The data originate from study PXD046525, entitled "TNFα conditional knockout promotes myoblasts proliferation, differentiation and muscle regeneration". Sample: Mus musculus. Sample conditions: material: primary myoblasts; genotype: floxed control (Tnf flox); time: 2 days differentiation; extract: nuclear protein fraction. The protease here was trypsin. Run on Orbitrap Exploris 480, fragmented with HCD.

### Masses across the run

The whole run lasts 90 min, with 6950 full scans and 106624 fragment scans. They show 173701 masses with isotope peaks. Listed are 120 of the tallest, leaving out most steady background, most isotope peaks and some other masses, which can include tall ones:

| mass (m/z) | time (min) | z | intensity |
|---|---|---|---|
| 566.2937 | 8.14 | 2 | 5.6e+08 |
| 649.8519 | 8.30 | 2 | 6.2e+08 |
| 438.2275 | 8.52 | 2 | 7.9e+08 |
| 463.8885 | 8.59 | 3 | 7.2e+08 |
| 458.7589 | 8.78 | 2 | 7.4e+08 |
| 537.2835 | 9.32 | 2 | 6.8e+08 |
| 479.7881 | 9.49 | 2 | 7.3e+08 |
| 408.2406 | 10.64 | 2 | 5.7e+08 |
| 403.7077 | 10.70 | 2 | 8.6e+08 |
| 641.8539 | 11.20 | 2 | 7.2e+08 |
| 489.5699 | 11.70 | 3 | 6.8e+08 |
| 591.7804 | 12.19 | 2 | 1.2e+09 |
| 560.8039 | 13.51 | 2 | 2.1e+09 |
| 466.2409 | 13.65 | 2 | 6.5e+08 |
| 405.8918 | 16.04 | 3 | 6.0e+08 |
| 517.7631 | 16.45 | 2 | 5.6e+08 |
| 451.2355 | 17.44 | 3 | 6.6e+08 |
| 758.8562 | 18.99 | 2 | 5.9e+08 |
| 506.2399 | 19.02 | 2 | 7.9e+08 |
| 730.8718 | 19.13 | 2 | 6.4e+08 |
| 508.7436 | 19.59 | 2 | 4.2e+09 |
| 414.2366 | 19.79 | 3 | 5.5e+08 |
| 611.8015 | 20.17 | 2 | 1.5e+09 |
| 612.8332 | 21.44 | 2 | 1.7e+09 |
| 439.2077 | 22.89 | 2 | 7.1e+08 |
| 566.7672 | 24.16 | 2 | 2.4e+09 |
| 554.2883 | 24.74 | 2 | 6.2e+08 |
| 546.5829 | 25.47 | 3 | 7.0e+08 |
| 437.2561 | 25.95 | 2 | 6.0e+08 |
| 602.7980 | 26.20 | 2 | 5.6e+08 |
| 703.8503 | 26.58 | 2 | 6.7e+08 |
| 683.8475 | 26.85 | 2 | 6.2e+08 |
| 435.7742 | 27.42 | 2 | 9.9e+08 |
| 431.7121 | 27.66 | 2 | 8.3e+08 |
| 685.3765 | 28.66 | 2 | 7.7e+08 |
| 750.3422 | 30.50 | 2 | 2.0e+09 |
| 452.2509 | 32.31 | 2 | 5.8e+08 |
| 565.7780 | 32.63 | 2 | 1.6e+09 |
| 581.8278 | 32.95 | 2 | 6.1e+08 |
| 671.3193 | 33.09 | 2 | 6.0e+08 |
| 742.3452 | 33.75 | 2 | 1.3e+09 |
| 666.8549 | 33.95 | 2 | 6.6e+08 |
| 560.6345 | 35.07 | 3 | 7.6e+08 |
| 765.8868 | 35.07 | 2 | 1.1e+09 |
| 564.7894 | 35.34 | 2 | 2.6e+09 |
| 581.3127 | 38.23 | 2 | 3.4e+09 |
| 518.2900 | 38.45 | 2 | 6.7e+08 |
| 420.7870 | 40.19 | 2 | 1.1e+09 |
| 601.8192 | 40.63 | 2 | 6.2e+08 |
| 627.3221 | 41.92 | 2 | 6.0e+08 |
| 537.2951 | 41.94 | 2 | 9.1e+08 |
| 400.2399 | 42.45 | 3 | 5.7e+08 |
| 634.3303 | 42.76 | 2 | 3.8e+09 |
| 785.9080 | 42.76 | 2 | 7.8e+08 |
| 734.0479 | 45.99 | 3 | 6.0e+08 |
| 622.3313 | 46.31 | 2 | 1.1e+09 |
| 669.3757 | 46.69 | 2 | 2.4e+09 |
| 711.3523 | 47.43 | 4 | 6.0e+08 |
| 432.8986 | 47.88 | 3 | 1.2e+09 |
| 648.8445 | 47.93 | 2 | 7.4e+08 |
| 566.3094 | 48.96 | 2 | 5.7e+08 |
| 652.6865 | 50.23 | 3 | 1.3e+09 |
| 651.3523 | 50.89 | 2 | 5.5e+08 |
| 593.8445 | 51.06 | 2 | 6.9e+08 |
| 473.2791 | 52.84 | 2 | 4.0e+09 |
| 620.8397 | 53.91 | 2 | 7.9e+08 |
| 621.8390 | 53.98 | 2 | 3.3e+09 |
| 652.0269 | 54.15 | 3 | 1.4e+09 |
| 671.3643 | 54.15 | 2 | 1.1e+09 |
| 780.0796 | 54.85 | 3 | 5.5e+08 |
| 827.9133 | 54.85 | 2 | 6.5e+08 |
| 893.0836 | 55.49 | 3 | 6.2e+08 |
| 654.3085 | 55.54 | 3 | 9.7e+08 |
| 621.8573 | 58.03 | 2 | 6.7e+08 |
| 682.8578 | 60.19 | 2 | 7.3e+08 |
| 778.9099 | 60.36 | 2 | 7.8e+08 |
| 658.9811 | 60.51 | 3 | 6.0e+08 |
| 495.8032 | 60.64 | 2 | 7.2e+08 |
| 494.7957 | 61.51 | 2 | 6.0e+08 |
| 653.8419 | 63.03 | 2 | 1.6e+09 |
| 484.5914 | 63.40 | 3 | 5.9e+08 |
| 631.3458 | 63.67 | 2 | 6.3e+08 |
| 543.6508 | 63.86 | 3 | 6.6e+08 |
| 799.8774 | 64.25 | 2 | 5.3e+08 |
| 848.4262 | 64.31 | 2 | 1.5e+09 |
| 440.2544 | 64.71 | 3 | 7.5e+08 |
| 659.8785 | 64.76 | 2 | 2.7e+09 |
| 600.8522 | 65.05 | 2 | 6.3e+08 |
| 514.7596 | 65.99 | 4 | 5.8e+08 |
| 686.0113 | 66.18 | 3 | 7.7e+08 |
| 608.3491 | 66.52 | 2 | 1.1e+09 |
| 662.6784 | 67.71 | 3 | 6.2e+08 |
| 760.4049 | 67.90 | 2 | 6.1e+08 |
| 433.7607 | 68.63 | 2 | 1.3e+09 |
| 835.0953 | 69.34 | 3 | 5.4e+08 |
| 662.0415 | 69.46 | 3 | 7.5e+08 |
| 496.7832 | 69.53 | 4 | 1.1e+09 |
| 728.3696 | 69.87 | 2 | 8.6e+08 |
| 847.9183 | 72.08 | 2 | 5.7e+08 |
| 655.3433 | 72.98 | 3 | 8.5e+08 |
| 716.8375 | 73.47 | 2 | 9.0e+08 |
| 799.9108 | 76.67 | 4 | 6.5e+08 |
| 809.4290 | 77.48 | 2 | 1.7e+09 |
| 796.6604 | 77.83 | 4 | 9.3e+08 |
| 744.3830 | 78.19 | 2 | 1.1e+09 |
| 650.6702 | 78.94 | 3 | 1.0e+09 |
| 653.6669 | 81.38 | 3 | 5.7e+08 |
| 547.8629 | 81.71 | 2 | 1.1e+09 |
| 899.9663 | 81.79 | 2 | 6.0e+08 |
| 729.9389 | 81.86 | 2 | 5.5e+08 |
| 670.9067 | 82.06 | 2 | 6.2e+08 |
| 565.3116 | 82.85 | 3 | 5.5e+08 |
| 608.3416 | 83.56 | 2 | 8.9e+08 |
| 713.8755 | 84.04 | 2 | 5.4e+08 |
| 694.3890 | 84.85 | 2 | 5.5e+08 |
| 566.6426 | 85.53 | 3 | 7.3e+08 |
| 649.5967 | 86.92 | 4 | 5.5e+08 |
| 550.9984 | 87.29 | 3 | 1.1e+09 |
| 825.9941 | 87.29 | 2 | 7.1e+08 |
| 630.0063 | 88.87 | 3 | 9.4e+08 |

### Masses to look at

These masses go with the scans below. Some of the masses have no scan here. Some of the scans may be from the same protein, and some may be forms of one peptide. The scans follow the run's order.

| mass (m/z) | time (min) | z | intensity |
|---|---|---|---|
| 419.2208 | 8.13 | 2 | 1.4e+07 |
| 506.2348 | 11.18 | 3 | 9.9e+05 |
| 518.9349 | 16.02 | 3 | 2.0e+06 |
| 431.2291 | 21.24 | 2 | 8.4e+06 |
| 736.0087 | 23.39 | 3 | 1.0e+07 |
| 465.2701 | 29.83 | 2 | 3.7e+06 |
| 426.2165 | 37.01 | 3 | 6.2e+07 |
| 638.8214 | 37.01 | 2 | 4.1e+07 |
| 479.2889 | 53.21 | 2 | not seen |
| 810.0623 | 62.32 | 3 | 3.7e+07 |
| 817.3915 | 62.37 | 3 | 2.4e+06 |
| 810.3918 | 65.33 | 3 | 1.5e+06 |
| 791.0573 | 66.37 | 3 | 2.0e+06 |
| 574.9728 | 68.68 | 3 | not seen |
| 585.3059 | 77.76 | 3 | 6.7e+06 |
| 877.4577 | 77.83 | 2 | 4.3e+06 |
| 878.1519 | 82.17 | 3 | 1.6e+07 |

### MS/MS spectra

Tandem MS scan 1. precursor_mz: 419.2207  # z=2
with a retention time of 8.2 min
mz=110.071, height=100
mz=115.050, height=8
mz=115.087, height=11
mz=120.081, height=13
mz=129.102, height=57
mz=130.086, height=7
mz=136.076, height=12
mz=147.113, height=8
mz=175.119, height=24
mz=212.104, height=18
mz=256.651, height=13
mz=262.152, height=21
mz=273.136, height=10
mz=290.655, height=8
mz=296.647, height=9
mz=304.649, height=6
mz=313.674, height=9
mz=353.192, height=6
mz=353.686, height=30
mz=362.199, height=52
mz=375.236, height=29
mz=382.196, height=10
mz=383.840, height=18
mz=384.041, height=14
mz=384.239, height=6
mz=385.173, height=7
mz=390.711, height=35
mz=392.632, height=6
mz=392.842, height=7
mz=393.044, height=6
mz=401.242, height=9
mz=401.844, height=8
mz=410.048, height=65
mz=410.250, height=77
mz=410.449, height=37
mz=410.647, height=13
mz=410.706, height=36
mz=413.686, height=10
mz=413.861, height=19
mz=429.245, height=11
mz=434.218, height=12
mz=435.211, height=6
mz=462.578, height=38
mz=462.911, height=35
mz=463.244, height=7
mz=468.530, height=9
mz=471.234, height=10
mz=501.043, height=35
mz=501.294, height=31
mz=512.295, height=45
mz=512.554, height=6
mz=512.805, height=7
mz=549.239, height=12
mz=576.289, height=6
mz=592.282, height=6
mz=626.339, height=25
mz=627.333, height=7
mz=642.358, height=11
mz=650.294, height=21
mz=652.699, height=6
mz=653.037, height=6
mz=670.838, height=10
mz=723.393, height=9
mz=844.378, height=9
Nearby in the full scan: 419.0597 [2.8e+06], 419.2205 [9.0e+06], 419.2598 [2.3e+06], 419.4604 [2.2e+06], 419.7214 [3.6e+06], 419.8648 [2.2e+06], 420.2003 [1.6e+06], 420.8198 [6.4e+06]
Ions assigned: 110.07 = imm. H, 115.05 = b2, 175.12 = y1, 212.10 = b3, 256.65 = y4^2, 262.15 = y2, 313.67 = y5^2, 353.19 = y6-18^2, 353.69 = y6-17^2, 362.20 = y6^2, 375.24 = y3, 382.20 = y7-17^2, 390.71 = y7^2, 410.71 = p-17^2, 512.30 = y4, 576.29 = b6, 626.34 = y5, 723.39 = y6
Sequence: GGPNHISR [very high, 99%]
Source protein: Filamin-B (Flnb, Q80X90)

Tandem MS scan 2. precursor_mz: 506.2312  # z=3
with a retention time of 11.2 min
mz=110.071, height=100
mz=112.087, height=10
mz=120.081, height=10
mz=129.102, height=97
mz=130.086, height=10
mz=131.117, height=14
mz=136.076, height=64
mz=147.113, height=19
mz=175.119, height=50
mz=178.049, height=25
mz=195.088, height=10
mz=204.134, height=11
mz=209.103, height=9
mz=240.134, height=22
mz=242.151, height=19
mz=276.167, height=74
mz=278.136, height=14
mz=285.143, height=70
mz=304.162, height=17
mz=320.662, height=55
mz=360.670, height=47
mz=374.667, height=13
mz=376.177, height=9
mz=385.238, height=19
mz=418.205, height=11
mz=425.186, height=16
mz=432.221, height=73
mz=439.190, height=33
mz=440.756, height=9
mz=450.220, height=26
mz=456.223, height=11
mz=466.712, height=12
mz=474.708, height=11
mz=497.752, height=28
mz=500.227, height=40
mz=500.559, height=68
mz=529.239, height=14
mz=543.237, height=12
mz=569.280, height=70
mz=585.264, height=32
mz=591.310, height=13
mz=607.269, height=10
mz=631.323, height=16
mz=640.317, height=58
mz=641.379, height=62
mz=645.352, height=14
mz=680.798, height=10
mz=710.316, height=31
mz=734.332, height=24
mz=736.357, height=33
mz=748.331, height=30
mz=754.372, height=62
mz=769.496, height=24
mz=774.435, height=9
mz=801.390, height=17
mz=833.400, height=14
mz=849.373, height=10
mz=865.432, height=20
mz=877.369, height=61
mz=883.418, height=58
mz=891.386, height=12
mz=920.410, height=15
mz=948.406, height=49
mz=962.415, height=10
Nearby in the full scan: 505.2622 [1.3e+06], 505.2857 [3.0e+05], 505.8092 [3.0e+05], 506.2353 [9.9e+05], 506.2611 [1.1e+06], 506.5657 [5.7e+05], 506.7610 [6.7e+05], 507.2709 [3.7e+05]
Ions assigned: 129.10 = y1-18, 130.09 = y1-17, 147.11 = y1, 285.14 = y4^2, 320.66 = y5^2, 374.67 = b6^2, 376.18 = y6-18^2, 439.19 = b7^2, 474.71 = b8^2, 500.23 = p-18^3, 500.56 = p-17^3, 569.28 = y4, 640.32 = y5, 748.33 = b6, 849.37 = a7, 877.37 = b7, 920.41 = a8, 948.41 = b8
Sequence: MTKEEEEAM(ox)KM(ox)K [low, 55%]
Source protein: Sodium/glucose cotransporter 1 (Slc5a1, Q8C3K6), if the peptide is right

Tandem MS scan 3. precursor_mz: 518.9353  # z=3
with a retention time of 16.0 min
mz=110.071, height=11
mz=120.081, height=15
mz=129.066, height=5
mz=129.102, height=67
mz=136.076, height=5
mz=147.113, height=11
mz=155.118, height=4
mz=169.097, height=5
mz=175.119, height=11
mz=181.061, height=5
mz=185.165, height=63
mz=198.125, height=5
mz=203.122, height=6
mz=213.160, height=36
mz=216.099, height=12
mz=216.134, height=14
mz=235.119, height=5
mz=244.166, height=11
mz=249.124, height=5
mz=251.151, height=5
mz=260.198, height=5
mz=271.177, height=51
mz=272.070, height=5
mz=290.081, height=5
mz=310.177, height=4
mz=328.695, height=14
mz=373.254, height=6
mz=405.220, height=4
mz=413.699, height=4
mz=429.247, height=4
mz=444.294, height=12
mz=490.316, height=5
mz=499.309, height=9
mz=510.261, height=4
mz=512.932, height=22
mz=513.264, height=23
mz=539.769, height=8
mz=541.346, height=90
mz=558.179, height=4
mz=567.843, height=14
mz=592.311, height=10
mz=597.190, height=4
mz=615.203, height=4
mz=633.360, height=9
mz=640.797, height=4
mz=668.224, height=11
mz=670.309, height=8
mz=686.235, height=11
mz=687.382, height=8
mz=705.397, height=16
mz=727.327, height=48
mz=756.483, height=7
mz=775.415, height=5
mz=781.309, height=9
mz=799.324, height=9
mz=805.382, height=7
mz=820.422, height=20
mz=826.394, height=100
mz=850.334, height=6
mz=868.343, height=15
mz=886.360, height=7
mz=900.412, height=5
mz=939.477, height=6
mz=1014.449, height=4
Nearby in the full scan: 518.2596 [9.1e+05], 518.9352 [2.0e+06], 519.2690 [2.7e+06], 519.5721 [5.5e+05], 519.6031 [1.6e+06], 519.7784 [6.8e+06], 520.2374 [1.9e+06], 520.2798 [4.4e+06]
Ions assigned: 110.07 = imm. H, 175.12 = y1, 271.18 = y5^2, 272.07 = b2-18, 290.08 = b2, 373.25 = y3, 444.29 = y4, 499.31 = y10^2, 512.93 = p-18^3, 513.26 = p-17^3, 541.35 = y5, 558.18 = b4, 567.84 = y11^2, 597.19 = b5-18, 615.20 = b5, 633.36 = y12^2, 668.22 = b6-18, 686.24 = b6, 756.48 = y7, 781.31 = b7-18, 799.32 = b7, 868.34 = b8-18, 886.36 = b8, 1014.45 = b9
Sequence: EC(cam)MHGALSKPAVVR [very high, 99%]
Source protein: Isoform 2 of Ubiquitin-associated protein 2-like (Ubap2l, Q80X50-2)

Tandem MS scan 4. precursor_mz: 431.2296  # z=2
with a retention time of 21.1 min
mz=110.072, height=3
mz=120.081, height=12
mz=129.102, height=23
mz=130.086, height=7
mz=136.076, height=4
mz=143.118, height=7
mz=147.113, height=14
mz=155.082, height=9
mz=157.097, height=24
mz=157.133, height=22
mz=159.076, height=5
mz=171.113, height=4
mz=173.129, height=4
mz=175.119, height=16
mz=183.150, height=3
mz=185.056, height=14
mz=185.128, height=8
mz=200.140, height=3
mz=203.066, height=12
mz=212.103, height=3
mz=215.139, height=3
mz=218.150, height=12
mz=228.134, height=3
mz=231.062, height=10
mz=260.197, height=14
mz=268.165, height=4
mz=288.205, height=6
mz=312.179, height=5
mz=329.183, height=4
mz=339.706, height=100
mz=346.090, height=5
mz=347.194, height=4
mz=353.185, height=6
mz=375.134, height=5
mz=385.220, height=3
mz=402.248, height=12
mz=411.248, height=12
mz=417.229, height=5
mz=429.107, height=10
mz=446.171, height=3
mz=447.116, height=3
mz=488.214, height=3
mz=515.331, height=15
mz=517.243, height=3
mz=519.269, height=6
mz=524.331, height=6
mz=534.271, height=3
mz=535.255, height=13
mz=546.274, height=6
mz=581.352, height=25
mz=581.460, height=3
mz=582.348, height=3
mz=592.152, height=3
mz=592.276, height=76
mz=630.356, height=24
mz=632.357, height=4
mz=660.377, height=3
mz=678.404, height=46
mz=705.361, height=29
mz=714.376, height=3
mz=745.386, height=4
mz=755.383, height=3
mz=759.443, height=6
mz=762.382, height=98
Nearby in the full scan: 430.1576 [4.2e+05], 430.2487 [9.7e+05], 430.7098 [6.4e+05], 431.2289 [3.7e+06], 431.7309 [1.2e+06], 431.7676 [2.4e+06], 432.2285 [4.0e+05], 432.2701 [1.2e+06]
Ions assigned: 129.10 = a2, 130.09 = y1-17, 147.11 = y1, 157.10 = b2, 200.14 = y2-18, 218.15 = y2, 228.13 = GLG internal, 329.18 = y3-18, 347.19 = y3, 353.19 = y7^2, 375.13 = GGME internal, 517.24 = y5-18, 535.26 = y5, 592.28 = y6, 705.36 = y7, 762.38 = y8
Sequence: VGLGGMEAK [very high, 99%]
Source protein: Delta-1-pyrroline-5-carboxylate synthase (Aldh18a1, Q9Z110)
Probably mixed in: DDDLNLR [z=2] - 175.12 = y1, 231.06 = b2, 288.21 = y2, 346.09 = b3, 402.25 = y3, 515.33 = y4, 630.36 = y5, 745.39 = y6

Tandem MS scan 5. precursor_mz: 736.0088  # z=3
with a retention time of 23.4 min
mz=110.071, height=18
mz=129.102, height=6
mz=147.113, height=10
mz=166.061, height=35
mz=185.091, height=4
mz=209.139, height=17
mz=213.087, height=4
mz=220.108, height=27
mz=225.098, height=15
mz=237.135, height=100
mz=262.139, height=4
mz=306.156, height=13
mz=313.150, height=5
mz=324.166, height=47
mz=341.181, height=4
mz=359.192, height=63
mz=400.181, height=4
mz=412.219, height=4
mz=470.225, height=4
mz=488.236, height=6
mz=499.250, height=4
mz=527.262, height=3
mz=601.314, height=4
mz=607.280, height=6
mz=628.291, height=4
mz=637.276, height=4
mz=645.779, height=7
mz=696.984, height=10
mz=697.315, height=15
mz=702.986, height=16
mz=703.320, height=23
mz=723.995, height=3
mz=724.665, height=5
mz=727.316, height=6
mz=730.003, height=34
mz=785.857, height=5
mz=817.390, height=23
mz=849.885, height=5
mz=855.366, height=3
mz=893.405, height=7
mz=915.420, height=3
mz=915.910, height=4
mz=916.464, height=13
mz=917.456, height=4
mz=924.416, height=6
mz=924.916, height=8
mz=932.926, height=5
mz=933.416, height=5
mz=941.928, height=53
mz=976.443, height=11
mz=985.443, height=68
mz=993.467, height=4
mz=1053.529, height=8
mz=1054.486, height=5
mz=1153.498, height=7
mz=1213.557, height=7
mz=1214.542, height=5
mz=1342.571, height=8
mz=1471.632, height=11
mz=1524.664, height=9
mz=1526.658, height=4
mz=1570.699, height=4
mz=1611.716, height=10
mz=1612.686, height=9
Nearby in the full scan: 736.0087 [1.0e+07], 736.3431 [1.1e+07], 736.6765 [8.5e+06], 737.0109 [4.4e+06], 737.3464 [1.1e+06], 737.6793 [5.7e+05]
Ions assigned: 110.07 = imm. H, 129.10 = y1-18, 147.11 = y1, 185.09 = SP internal, 209.14 = a2, 213.09 = PD internal, 225.10 = HS internal, 237.14 = b2, 262.14 = y2, 306.16 = b3-18, 313.15 = PSGA internal, 324.17 = b3, 341.18 = y3-18, 359.19 = y3, 412.22 = PSGAV internal, 470.23 = y4-18, 488.24 = y4, 527.26 = y9^2, 601.31 = y5, 607.28 = y10^2, 628.29 = y17^3, 645.78 = b12^2, 702.99 = y19^3, 703.32 = y19^3 iso1, 727.32 = y12-18^2, 730.00 = p-18^3, 785.86 = y13^2, 817.39 = y7, 849.89 = y15^2, 893.41 = y16^2, 915.42 = b17-18^2, 916.46 = y8, 924.42 = b17^2, 924.92 = b17^2 iso1, 932.93 = y17-18^2, 933.42 = y17-17^2, 941.93 = y17^2, 976.44 = y18-18^2, 985.44 = y18^2, 993.47 = b10, 1053.53 = y9, 1153.50 = b11, 1213.56 = y10, 1471.63 = y12, 1570.70 = y13
Sequence: VHSPSGAVEEC(cam)HVSELEPDK [very high, 99%]
Source protein: Filamin-B (Flnb, Q80X90)

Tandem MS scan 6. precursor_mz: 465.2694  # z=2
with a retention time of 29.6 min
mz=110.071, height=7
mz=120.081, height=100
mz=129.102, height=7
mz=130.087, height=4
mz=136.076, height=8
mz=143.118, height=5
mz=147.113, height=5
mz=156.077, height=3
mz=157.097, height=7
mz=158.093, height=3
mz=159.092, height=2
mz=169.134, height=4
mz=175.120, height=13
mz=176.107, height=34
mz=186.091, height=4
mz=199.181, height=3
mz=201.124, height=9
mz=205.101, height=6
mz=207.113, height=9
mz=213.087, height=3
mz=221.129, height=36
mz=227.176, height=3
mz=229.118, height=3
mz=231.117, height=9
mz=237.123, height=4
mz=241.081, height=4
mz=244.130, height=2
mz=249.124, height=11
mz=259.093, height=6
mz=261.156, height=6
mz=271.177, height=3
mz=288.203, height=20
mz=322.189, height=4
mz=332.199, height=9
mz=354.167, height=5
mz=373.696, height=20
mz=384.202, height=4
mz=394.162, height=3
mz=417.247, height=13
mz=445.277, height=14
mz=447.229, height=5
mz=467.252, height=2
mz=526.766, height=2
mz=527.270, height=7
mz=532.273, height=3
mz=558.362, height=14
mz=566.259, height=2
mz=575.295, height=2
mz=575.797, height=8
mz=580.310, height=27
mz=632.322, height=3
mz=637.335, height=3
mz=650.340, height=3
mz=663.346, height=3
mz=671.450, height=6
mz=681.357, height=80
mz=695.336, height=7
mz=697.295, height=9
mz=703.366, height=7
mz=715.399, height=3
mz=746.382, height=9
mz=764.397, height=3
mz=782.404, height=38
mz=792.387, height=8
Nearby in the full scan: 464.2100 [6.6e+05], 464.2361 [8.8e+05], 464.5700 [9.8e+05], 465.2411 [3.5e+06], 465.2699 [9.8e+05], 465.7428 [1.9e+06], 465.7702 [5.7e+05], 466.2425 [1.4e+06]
Ions assigned: 129.10 = y1-18, 130.09 = y1-17, 147.11 = y1, 241.08 = b2-18, 244.13 = y2-17, 259.09 = b2, 261.16 = y2, 354.17 = b3-18, 445.28 = y4, 467.25 = b4-18, 558.36 = y5, 671.45 = y6
Sequence: EEILLANK [high, 90%]
Source protein: Delta-1-pyrroline-5-carboxylate synthase (Aldh18a1, Q9Z110)
Probably mixed in: FTTYEIR [z=2] - 175.12 = y1, 249.12 = b2, 288.20 = y2, 417.25 = y3, 580.31 = y4, 681.36 = y5, 782.40 = y6

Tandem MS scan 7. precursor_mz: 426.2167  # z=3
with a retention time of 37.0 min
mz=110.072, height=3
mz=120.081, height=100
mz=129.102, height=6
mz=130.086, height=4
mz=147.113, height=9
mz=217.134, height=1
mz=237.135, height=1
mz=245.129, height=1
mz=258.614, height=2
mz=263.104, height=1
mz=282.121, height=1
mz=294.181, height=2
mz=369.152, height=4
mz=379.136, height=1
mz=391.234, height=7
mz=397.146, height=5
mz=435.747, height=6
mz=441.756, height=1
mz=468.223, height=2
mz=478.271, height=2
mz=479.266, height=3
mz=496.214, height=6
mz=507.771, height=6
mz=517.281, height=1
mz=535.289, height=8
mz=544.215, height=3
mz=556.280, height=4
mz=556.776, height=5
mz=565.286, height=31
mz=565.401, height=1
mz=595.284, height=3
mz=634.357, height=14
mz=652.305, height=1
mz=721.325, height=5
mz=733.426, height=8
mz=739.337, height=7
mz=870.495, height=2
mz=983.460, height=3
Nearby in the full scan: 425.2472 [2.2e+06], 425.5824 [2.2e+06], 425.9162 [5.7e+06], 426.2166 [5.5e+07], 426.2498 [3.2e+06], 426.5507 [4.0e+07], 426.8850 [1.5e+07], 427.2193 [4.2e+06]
Ions assigned: 110.07 = imm. H, 120.08 = imm. F, 129.10 = y1-18, 130.09 = y1-17, 147.11 = y1, 217.13 = PF-28 internal, 237.14 = HV internal, 245.13 = PF internal, 263.10 = b2, 282.12 = GSH internal, 294.18 = y2, 391.23 = y3, 397.15 = N(deam)GSH internal, 435.75 = y8^2, 478.27 = y4, 479.27 = y9^2, 507.77 = y10^2, 517.28 = y5-18, 535.29 = y5, 544.22 = b5, 556.28 = y11-18^2, 556.78 = y11-17^2, 565.29 = y11^2, 634.36 = y6, 733.43 = y7, 983.46 = b10
Sequence: FN(deam)GSHVVGSPFK [very high, 99%]
Source protein: Filamin-B (Flnb, Q80X90)

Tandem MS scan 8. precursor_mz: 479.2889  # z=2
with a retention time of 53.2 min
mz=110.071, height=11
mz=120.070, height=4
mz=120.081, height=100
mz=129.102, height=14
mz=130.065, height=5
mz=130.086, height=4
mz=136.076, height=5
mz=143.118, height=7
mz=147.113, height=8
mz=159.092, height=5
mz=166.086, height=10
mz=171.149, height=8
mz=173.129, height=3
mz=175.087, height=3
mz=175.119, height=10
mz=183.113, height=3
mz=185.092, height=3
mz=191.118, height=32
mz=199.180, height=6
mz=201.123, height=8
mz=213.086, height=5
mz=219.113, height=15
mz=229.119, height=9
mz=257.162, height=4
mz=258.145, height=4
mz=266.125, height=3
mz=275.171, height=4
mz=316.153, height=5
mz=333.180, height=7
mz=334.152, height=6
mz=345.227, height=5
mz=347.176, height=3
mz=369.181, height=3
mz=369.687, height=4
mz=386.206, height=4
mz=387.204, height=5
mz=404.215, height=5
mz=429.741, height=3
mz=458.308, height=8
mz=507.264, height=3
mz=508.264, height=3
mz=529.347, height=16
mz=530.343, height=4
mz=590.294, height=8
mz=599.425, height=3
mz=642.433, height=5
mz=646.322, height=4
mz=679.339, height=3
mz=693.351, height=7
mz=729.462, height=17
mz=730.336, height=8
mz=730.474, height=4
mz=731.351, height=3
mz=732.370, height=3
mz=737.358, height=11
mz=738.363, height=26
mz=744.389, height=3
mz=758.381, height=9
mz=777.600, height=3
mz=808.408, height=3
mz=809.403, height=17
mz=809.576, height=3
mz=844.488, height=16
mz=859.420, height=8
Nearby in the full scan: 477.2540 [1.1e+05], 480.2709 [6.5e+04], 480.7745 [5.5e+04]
Ions assigned: 175.12 = y1, 201.12 = a2, 229.12 = b2, 316.15 = b3, 345.23 = y3, 458.31 = y4, 529.35 = y5, 642.43 = y6, 729.46 = y7, 844.49 = y8
Sequence: LN(deam)SLAIGLR [very high, 99%]
Source protein: Delta-1-pyrroline-5-carboxylate synthase (Aldh18a1, Q9Z110)

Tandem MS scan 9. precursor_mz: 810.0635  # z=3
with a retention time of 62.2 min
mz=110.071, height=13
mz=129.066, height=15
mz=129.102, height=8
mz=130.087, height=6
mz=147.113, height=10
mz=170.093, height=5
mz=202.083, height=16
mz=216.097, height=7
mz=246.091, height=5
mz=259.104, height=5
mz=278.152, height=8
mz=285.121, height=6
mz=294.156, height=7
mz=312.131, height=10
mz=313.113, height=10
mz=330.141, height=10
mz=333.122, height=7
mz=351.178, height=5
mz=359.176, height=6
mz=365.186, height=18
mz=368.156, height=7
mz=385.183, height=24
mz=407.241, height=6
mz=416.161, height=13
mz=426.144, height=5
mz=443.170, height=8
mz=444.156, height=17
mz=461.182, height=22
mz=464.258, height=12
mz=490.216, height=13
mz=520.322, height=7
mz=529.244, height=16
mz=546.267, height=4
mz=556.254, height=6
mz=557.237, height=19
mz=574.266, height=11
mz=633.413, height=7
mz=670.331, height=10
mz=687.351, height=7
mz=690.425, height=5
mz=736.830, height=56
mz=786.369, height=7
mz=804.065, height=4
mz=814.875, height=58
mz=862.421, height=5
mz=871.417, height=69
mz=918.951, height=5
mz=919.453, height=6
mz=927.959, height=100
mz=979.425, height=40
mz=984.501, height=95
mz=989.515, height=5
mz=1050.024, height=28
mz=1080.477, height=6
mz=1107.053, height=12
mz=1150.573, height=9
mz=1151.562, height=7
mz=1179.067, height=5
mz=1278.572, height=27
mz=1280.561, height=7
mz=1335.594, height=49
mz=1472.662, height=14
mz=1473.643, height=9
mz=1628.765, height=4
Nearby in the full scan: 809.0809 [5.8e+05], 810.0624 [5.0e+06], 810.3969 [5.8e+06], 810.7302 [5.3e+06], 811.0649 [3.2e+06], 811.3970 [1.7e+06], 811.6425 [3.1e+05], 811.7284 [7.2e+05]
Ions assigned: 110.07 = imm. H, 129.07 = b2, 129.10 = y1-18, 130.09 = y1-17, 147.11 = y1, 202.08 = SN internal, 216.10 = b3, 246.09 = NM internal, 259.10 = GSN internal, 278.15 = y2, 294.16 = GVH internal, 312.13 = b4-18, 313.11 = b4-17, 330.14 = b4, 333.12 = SNM internal, 351.18 = GVHG internal, 359.18 = NML internal, 365.19 = y3, 407.24 = IGVH internal, 443.17 = b5-18, 444.16 = b5-17, 461.18 = b5, 464.26 = y4, 490.22 = y8^2, 556.25 = b6-18, 557.24 = b6-17, 574.27 = b6, 687.35 = b7, 736.83 = y13^2, 786.37 = y14^2, 804.07 = p-18^3, 814.88 = y15^2, 862.42 = y16-18^2, 871.42 = y16^2, 918.95 = y17-18^2, 919.45 = y17-17^2, 927.96 = y17^2, 979.43 = y8, 984.50 = y18^2, 1050.02 = y19^2, 1080.48 = y9, 1107.05 = y20^2, 1179.07 = y22^2, 1278.57 = y11, 1335.59 = y12, 1472.66 = y13
Sequence: AGSNMLLIGVHGPTTPC(cam)EEVSMK [very high, 99%]
Source protein: Filamin-B (Flnb, Q80X90)

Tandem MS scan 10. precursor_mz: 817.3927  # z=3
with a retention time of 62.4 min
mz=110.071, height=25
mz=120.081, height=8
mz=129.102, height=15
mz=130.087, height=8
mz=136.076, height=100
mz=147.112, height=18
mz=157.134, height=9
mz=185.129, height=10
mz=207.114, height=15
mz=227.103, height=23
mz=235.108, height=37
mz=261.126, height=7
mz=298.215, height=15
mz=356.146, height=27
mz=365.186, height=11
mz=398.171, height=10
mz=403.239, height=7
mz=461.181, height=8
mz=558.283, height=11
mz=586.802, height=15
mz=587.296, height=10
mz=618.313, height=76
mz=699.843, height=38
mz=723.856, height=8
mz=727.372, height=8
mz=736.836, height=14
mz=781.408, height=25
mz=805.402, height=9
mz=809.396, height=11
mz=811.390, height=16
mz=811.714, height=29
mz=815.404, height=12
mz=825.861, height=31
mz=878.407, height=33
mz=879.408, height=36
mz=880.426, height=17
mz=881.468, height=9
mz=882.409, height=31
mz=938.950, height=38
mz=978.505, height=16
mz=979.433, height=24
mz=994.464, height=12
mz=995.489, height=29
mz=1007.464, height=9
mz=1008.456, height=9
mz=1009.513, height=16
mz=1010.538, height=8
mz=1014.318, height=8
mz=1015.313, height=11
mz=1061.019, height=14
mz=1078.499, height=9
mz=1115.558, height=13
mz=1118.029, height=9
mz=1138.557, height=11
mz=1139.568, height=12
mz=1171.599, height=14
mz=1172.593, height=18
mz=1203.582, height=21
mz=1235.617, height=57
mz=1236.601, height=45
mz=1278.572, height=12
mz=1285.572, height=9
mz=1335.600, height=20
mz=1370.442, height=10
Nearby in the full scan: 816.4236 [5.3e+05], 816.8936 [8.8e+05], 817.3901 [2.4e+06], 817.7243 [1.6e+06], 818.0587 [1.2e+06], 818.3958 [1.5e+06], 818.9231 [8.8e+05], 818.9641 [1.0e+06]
Ions assigned: -
Sequence: no reliable match

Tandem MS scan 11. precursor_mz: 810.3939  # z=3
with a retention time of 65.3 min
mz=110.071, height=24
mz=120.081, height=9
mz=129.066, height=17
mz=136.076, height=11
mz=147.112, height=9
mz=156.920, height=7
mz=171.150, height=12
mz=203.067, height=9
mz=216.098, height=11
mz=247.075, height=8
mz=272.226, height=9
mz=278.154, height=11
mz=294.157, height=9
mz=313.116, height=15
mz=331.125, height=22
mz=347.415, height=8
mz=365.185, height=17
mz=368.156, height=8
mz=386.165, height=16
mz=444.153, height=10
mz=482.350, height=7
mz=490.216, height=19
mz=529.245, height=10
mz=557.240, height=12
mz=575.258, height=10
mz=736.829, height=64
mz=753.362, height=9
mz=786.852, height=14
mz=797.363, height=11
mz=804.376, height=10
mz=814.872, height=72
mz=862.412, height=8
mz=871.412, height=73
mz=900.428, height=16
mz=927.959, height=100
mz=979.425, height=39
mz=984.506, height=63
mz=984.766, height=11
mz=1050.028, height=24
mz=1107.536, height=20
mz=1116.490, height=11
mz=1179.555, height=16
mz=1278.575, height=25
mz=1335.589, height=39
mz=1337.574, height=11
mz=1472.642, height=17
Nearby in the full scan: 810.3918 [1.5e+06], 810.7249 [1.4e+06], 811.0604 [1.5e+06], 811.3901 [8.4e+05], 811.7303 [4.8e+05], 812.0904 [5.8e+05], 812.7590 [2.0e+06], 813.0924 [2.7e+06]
Against scan 9, this peptide measures about 0.99 Da heavier. Shared peaks include that scan's y12, y13, y13^2, y15^2, y16^2, y17^2, y18^2 and y19^2. Shifted by that mass, divided by the ion's charge: that scan's b4 to 331.13, b6 to 575.26, y20^2 to 1107.54, y22^2 to 1179.56.
Ions assigned: 110.07 = imm. H, 129.07 = b2, 147.11 = y1, 203.07 = SN(deam) internal, 216.10 = b3, 247.08 = N(deam)M internal, 278.15 = y2, 294.16 = GVH internal, 313.12 = b4-18, 331.13 = b4, 365.19 = y3, 444.15 = b5-18, 490.22 = y8^2, 557.24 = b6-18, 575.26 = b6, 736.83 = y13^2, 804.38 = p-18^3, 814.87 = y15^2, 862.41 = y16-18^2, 871.41 = y16^2, 927.96 = y17^2, 979.43 = y8, 984.51 = y18^2, 1050.03 = y19^2, 1107.54 = y20^2, 1179.56 = y22^2, 1278.58 = y11, 1335.59 = y12, 1472.64 = y13
Sequence: AGSN(deam)MLLIGVHGPTTPC(cam)EEVSMK [very high, 99%]
Source protein: Filamin-B (Flnb, Q80X90)

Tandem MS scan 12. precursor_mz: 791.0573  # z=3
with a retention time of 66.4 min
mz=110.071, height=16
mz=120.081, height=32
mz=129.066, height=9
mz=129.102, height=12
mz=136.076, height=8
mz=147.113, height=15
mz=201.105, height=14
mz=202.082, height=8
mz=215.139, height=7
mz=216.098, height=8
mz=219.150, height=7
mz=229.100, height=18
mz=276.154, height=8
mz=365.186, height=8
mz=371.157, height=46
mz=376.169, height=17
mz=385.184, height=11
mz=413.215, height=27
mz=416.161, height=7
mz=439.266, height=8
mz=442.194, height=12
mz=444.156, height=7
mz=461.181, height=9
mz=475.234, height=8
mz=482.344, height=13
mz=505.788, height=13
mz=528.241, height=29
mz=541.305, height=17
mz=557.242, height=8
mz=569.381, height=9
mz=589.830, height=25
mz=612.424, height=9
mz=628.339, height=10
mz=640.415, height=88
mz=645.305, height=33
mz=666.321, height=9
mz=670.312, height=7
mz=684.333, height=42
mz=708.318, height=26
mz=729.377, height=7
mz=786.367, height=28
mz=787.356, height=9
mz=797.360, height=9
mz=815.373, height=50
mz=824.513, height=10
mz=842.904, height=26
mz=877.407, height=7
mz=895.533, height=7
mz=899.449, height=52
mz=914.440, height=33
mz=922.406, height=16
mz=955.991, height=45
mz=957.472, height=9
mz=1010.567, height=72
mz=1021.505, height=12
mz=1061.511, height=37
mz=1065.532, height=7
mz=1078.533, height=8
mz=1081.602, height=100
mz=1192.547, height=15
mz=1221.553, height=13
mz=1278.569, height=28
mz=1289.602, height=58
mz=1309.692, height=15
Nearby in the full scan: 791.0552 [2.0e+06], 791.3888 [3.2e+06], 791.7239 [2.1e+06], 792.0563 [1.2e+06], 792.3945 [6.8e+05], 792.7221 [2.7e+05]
Relative to scan 9, the neutral mass is about 57.02 Da lighter. Recurring here: that scan's b2, b3, b5, y1 and y3. Moved by the same mass, divided by the ion's charge: scan 9's y8 to 922.41, y11 to 1221.55, y12 to 1278.57, y13^2 to 708.32, y15^2 to 786.37.
Ions assigned: 110.07 = imm. H, 129.07 = b2, 129.10 = y1-18, 147.11 = y1, 216.10 = b3, 365.19 = y3, 444.16 = b5-17, 461.18 = b5, 557.24 = b6-17, 708.32 = y13^2, 786.37 = y15^2, 842.90 = y16^2, 899.45 = y17^2, 922.41 = y8, 955.99 = y18^2, 1021.51 = y19^2, 1078.53 = y20^2, 1221.55 = y11, 1278.57 = y12
Sequence: AGSNMLLIGVHGPTTPCEEVSMK [very high, 99%]
Source protein: Filamin-B (Flnb, Q80X90)

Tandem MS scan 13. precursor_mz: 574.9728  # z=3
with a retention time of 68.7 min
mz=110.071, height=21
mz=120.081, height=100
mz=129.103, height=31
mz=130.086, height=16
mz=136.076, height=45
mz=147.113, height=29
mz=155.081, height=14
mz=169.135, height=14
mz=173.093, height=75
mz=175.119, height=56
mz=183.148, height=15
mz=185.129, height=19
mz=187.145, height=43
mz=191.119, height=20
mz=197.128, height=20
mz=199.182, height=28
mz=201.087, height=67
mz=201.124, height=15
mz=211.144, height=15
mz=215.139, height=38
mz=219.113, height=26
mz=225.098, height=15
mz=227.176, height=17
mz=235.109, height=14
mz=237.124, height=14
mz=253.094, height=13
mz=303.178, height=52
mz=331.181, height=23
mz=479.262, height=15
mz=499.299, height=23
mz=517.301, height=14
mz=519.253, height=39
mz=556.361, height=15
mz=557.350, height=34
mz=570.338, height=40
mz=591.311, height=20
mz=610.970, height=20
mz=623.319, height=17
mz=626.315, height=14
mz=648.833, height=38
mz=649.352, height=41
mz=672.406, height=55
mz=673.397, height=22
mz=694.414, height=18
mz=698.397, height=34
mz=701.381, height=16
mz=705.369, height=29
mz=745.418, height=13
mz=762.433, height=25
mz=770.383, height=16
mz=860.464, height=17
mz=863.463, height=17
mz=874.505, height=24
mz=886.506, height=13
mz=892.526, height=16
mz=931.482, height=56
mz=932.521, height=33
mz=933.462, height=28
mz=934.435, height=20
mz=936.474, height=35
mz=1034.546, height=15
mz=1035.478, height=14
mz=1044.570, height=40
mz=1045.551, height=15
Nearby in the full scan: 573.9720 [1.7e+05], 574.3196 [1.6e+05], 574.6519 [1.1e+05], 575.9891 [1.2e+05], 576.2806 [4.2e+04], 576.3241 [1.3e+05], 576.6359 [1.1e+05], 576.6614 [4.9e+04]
Ions assigned: 110.07 = imm. H, 173.09 = a2, 175.12 = y1, 201.09 = b2, 303.18 = y2, 479.26 = IIN(deam)H internal, 519.25 = y4, 591.31 = y10^2, 648.83 = y11^2, 705.37 = y12^2, 745.42 = y6, 863.46 = b8, 931.48 = y8, 1044.57 = y9
Sequence: AEIIN(deam)HLADLLTDQR [very high, 98%]
Source protein: Delta-1-pyrroline-5-carboxylate synthase (Aldh18a1, Q9Z110)

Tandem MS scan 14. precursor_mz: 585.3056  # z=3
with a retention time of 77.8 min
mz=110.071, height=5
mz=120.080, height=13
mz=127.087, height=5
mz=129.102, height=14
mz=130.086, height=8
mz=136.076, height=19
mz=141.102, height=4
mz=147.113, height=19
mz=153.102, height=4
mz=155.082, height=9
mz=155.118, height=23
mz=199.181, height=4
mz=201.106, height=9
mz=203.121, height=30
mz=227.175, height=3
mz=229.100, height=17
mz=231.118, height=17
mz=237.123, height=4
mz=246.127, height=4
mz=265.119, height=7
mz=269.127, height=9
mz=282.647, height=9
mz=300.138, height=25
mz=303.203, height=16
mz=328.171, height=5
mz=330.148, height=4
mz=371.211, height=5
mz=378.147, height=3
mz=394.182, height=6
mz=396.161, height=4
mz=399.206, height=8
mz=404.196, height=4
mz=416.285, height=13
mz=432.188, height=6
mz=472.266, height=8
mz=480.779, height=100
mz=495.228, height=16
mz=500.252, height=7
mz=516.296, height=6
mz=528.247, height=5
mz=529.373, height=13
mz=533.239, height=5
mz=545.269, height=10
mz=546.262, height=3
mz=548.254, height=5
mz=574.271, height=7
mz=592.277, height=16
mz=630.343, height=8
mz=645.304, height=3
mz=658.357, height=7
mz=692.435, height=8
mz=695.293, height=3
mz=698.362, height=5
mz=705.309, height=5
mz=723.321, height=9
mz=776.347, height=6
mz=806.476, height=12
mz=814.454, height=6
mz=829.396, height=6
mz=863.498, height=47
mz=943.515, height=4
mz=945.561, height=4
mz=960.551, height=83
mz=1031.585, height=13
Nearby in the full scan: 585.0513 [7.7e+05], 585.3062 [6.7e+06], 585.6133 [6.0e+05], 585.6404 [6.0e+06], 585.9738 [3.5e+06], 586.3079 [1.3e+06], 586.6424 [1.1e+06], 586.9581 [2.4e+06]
Ions assigned: 127.09 = PG-28 internal, 129.10 = y1-18, 130.09 = y1-17, 136.08 = imm. Y, 147.11 = y1, 155.08 = PG internal, 199.18 = LI-28 internal, 201.11 = PM-28 internal, 203.12 = a2, 227.18 = LI internal, 229.10 = PM internal, 231.12 = b2, 237.12 = YT-28 internal, 265.12 = YT internal, 300.14 = PMA internal, 303.20 = y3, 330.15 = TPM internal, 378.15 = MYT-18 internal, 394.18 = b3, 396.16 = MYT internal, 416.29 = y4, 432.19 = PGNY internal, 472.27 = y9-17^2, 480.78 = y9^2, 495.23 = b4, 516.30 = y10^2, 529.37 = y5, 545.27 = PGNYL internal, 574.27 = b5-18, 592.28 = b5, 630.34 = y12^2, 658.36 = PGNYLI internal, 692.44 = y6, 705.31 = b6-18, 723.32 = b6, 776.35 = b7-18, 806.48 = y7, 863.50 = y8, 943.52 = y9-17, 960.55 = y9, 1031.59 = y10
Sequence: VMYTPMAPGNYLIGVK [very high, 99%]
Source protein: Filamin-B (Flnb, Q80X90)

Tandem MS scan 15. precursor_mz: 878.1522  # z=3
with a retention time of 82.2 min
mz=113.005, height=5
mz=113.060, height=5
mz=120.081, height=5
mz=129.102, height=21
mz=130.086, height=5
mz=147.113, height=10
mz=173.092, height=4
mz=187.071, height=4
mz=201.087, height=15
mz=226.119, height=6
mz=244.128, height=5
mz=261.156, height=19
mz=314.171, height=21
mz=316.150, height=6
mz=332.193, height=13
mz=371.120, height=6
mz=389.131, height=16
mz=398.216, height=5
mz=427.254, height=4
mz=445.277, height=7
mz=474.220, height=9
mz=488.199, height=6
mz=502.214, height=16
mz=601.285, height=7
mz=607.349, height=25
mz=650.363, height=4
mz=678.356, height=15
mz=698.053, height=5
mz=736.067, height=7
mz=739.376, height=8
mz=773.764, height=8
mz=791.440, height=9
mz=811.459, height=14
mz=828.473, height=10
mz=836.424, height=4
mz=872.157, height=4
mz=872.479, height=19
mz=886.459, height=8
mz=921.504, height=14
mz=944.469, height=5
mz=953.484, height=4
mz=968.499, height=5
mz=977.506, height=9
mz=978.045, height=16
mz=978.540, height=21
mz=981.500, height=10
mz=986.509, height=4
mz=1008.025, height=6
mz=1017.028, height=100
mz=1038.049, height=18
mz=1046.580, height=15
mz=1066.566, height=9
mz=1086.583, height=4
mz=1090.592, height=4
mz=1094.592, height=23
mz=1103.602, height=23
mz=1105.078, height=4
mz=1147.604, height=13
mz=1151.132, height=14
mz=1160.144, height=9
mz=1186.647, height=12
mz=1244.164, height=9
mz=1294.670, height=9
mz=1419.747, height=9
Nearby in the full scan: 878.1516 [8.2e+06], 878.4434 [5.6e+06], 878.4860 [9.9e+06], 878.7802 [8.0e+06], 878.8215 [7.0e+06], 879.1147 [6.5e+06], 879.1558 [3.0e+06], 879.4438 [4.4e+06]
Against scan 6, this peptide measures about 1702.91 Da heavier. Shared peaks include that scan's y1, y2 and y4.
Ions assigned: 129.10 = y1-18, 130.09 = y1-17, 147.11 = y1, 173.09 = a2, 187.07 = AD internal, 201.09 = b2, 244.13 = y2-17, 261.16 = y2, 314.17 = b3, 332.19 = y3, 427.25 = b4, 445.28 = y4, 607.35 = y10^2, 650.36 = a6, 678.36 = b6, 773.76 = y20^3, 791.44 = b7, 811.46 = y21^3, 828.47 = y14^2, 872.48 = p-17^3, 921.50 = y16^2, 977.51 = b9, 978.05 = y17^2, 978.54 = y17^2 iso1, 981.50 = b17^2, 1038.05 = b18^2, 1046.58 = y18^2, 1090.59 = b10, 1094.59 = b19^2, 1103.60 = y19^2, 1151.13 = b20^2, 1160.14 = y20^2, 1186.65 = b21^2, 1419.75 = b13
Sequence: AEIINHLADLLTDQREEILLANK [very high, 99%]
Source protein: Delta-1-pyrroline-5-carboxylate synthase (Aldh18a1, Q9Z110)

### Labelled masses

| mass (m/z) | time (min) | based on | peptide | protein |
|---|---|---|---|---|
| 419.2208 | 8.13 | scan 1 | GGPNHISR | Flnb |
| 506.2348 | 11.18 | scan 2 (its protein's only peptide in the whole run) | MTKEEEEAM(ox)KM(ox)K (uncertain) | Slc5a1, if the peptide is right (rests on one peptide) |
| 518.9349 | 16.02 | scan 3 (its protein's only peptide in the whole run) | EC(cam)MHGALSKPAVVR | Ubap2l (rests on one peptide) |
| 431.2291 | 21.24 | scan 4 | VGLGGMEAK | Aldh18a1 |
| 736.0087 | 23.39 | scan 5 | VHSPSGAVEEC(cam)HVSELEPDK | Flnb |
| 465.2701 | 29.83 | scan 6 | EEILLANK | Aldh18a1 |
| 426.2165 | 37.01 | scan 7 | FN(deam)GSHVVGSPFK | Flnb |
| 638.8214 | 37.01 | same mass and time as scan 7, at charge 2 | FN(deam)GSHVVGSPFK | Flnb |
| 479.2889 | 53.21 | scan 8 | LN(deam)SLAIGLR | Aldh18a1 |
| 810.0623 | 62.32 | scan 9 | AGSNMLLIGVHGPTTPC(cam)EEVSMK | Flnb |
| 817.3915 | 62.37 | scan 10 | no label | - |
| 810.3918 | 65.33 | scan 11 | AGSN(deam)MLLIGVHGPTTPC(cam)EEVSMK | Flnb |
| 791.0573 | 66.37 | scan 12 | AGSNMLLIGVHGPTTPCEEVSMK | Flnb |
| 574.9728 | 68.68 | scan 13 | AEIIN(deam)HLADLLTDQR | Aldh18a1 |
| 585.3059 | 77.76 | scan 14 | VMYTPMAPGNYLIGVK | Flnb |
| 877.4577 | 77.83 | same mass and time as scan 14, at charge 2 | VMYTPMAPGNYLIGVK | Flnb |
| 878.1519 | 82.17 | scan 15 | AEIINHLADLLTDQREEILLANK | Aldh18a1 |

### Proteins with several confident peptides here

- Scans 1, 5, 7, 9, 11, 12 and 14: 5 peptides of Filamin-B (Flnb, Q80X90). These scans cover residues 2323-2342, 2361-2372, 2440-2455, 2457-2464 and 2540-2562 of its 2602 residues.
- Scans 4, 6, 8, 13 and 15: 5 peptides of Delta-1-pyrroline-5-carboxylate synthase (Aldh18a1, Q9Z110). These scans cover residues 303-311, 386-408 and 433-441 of its 795 residues.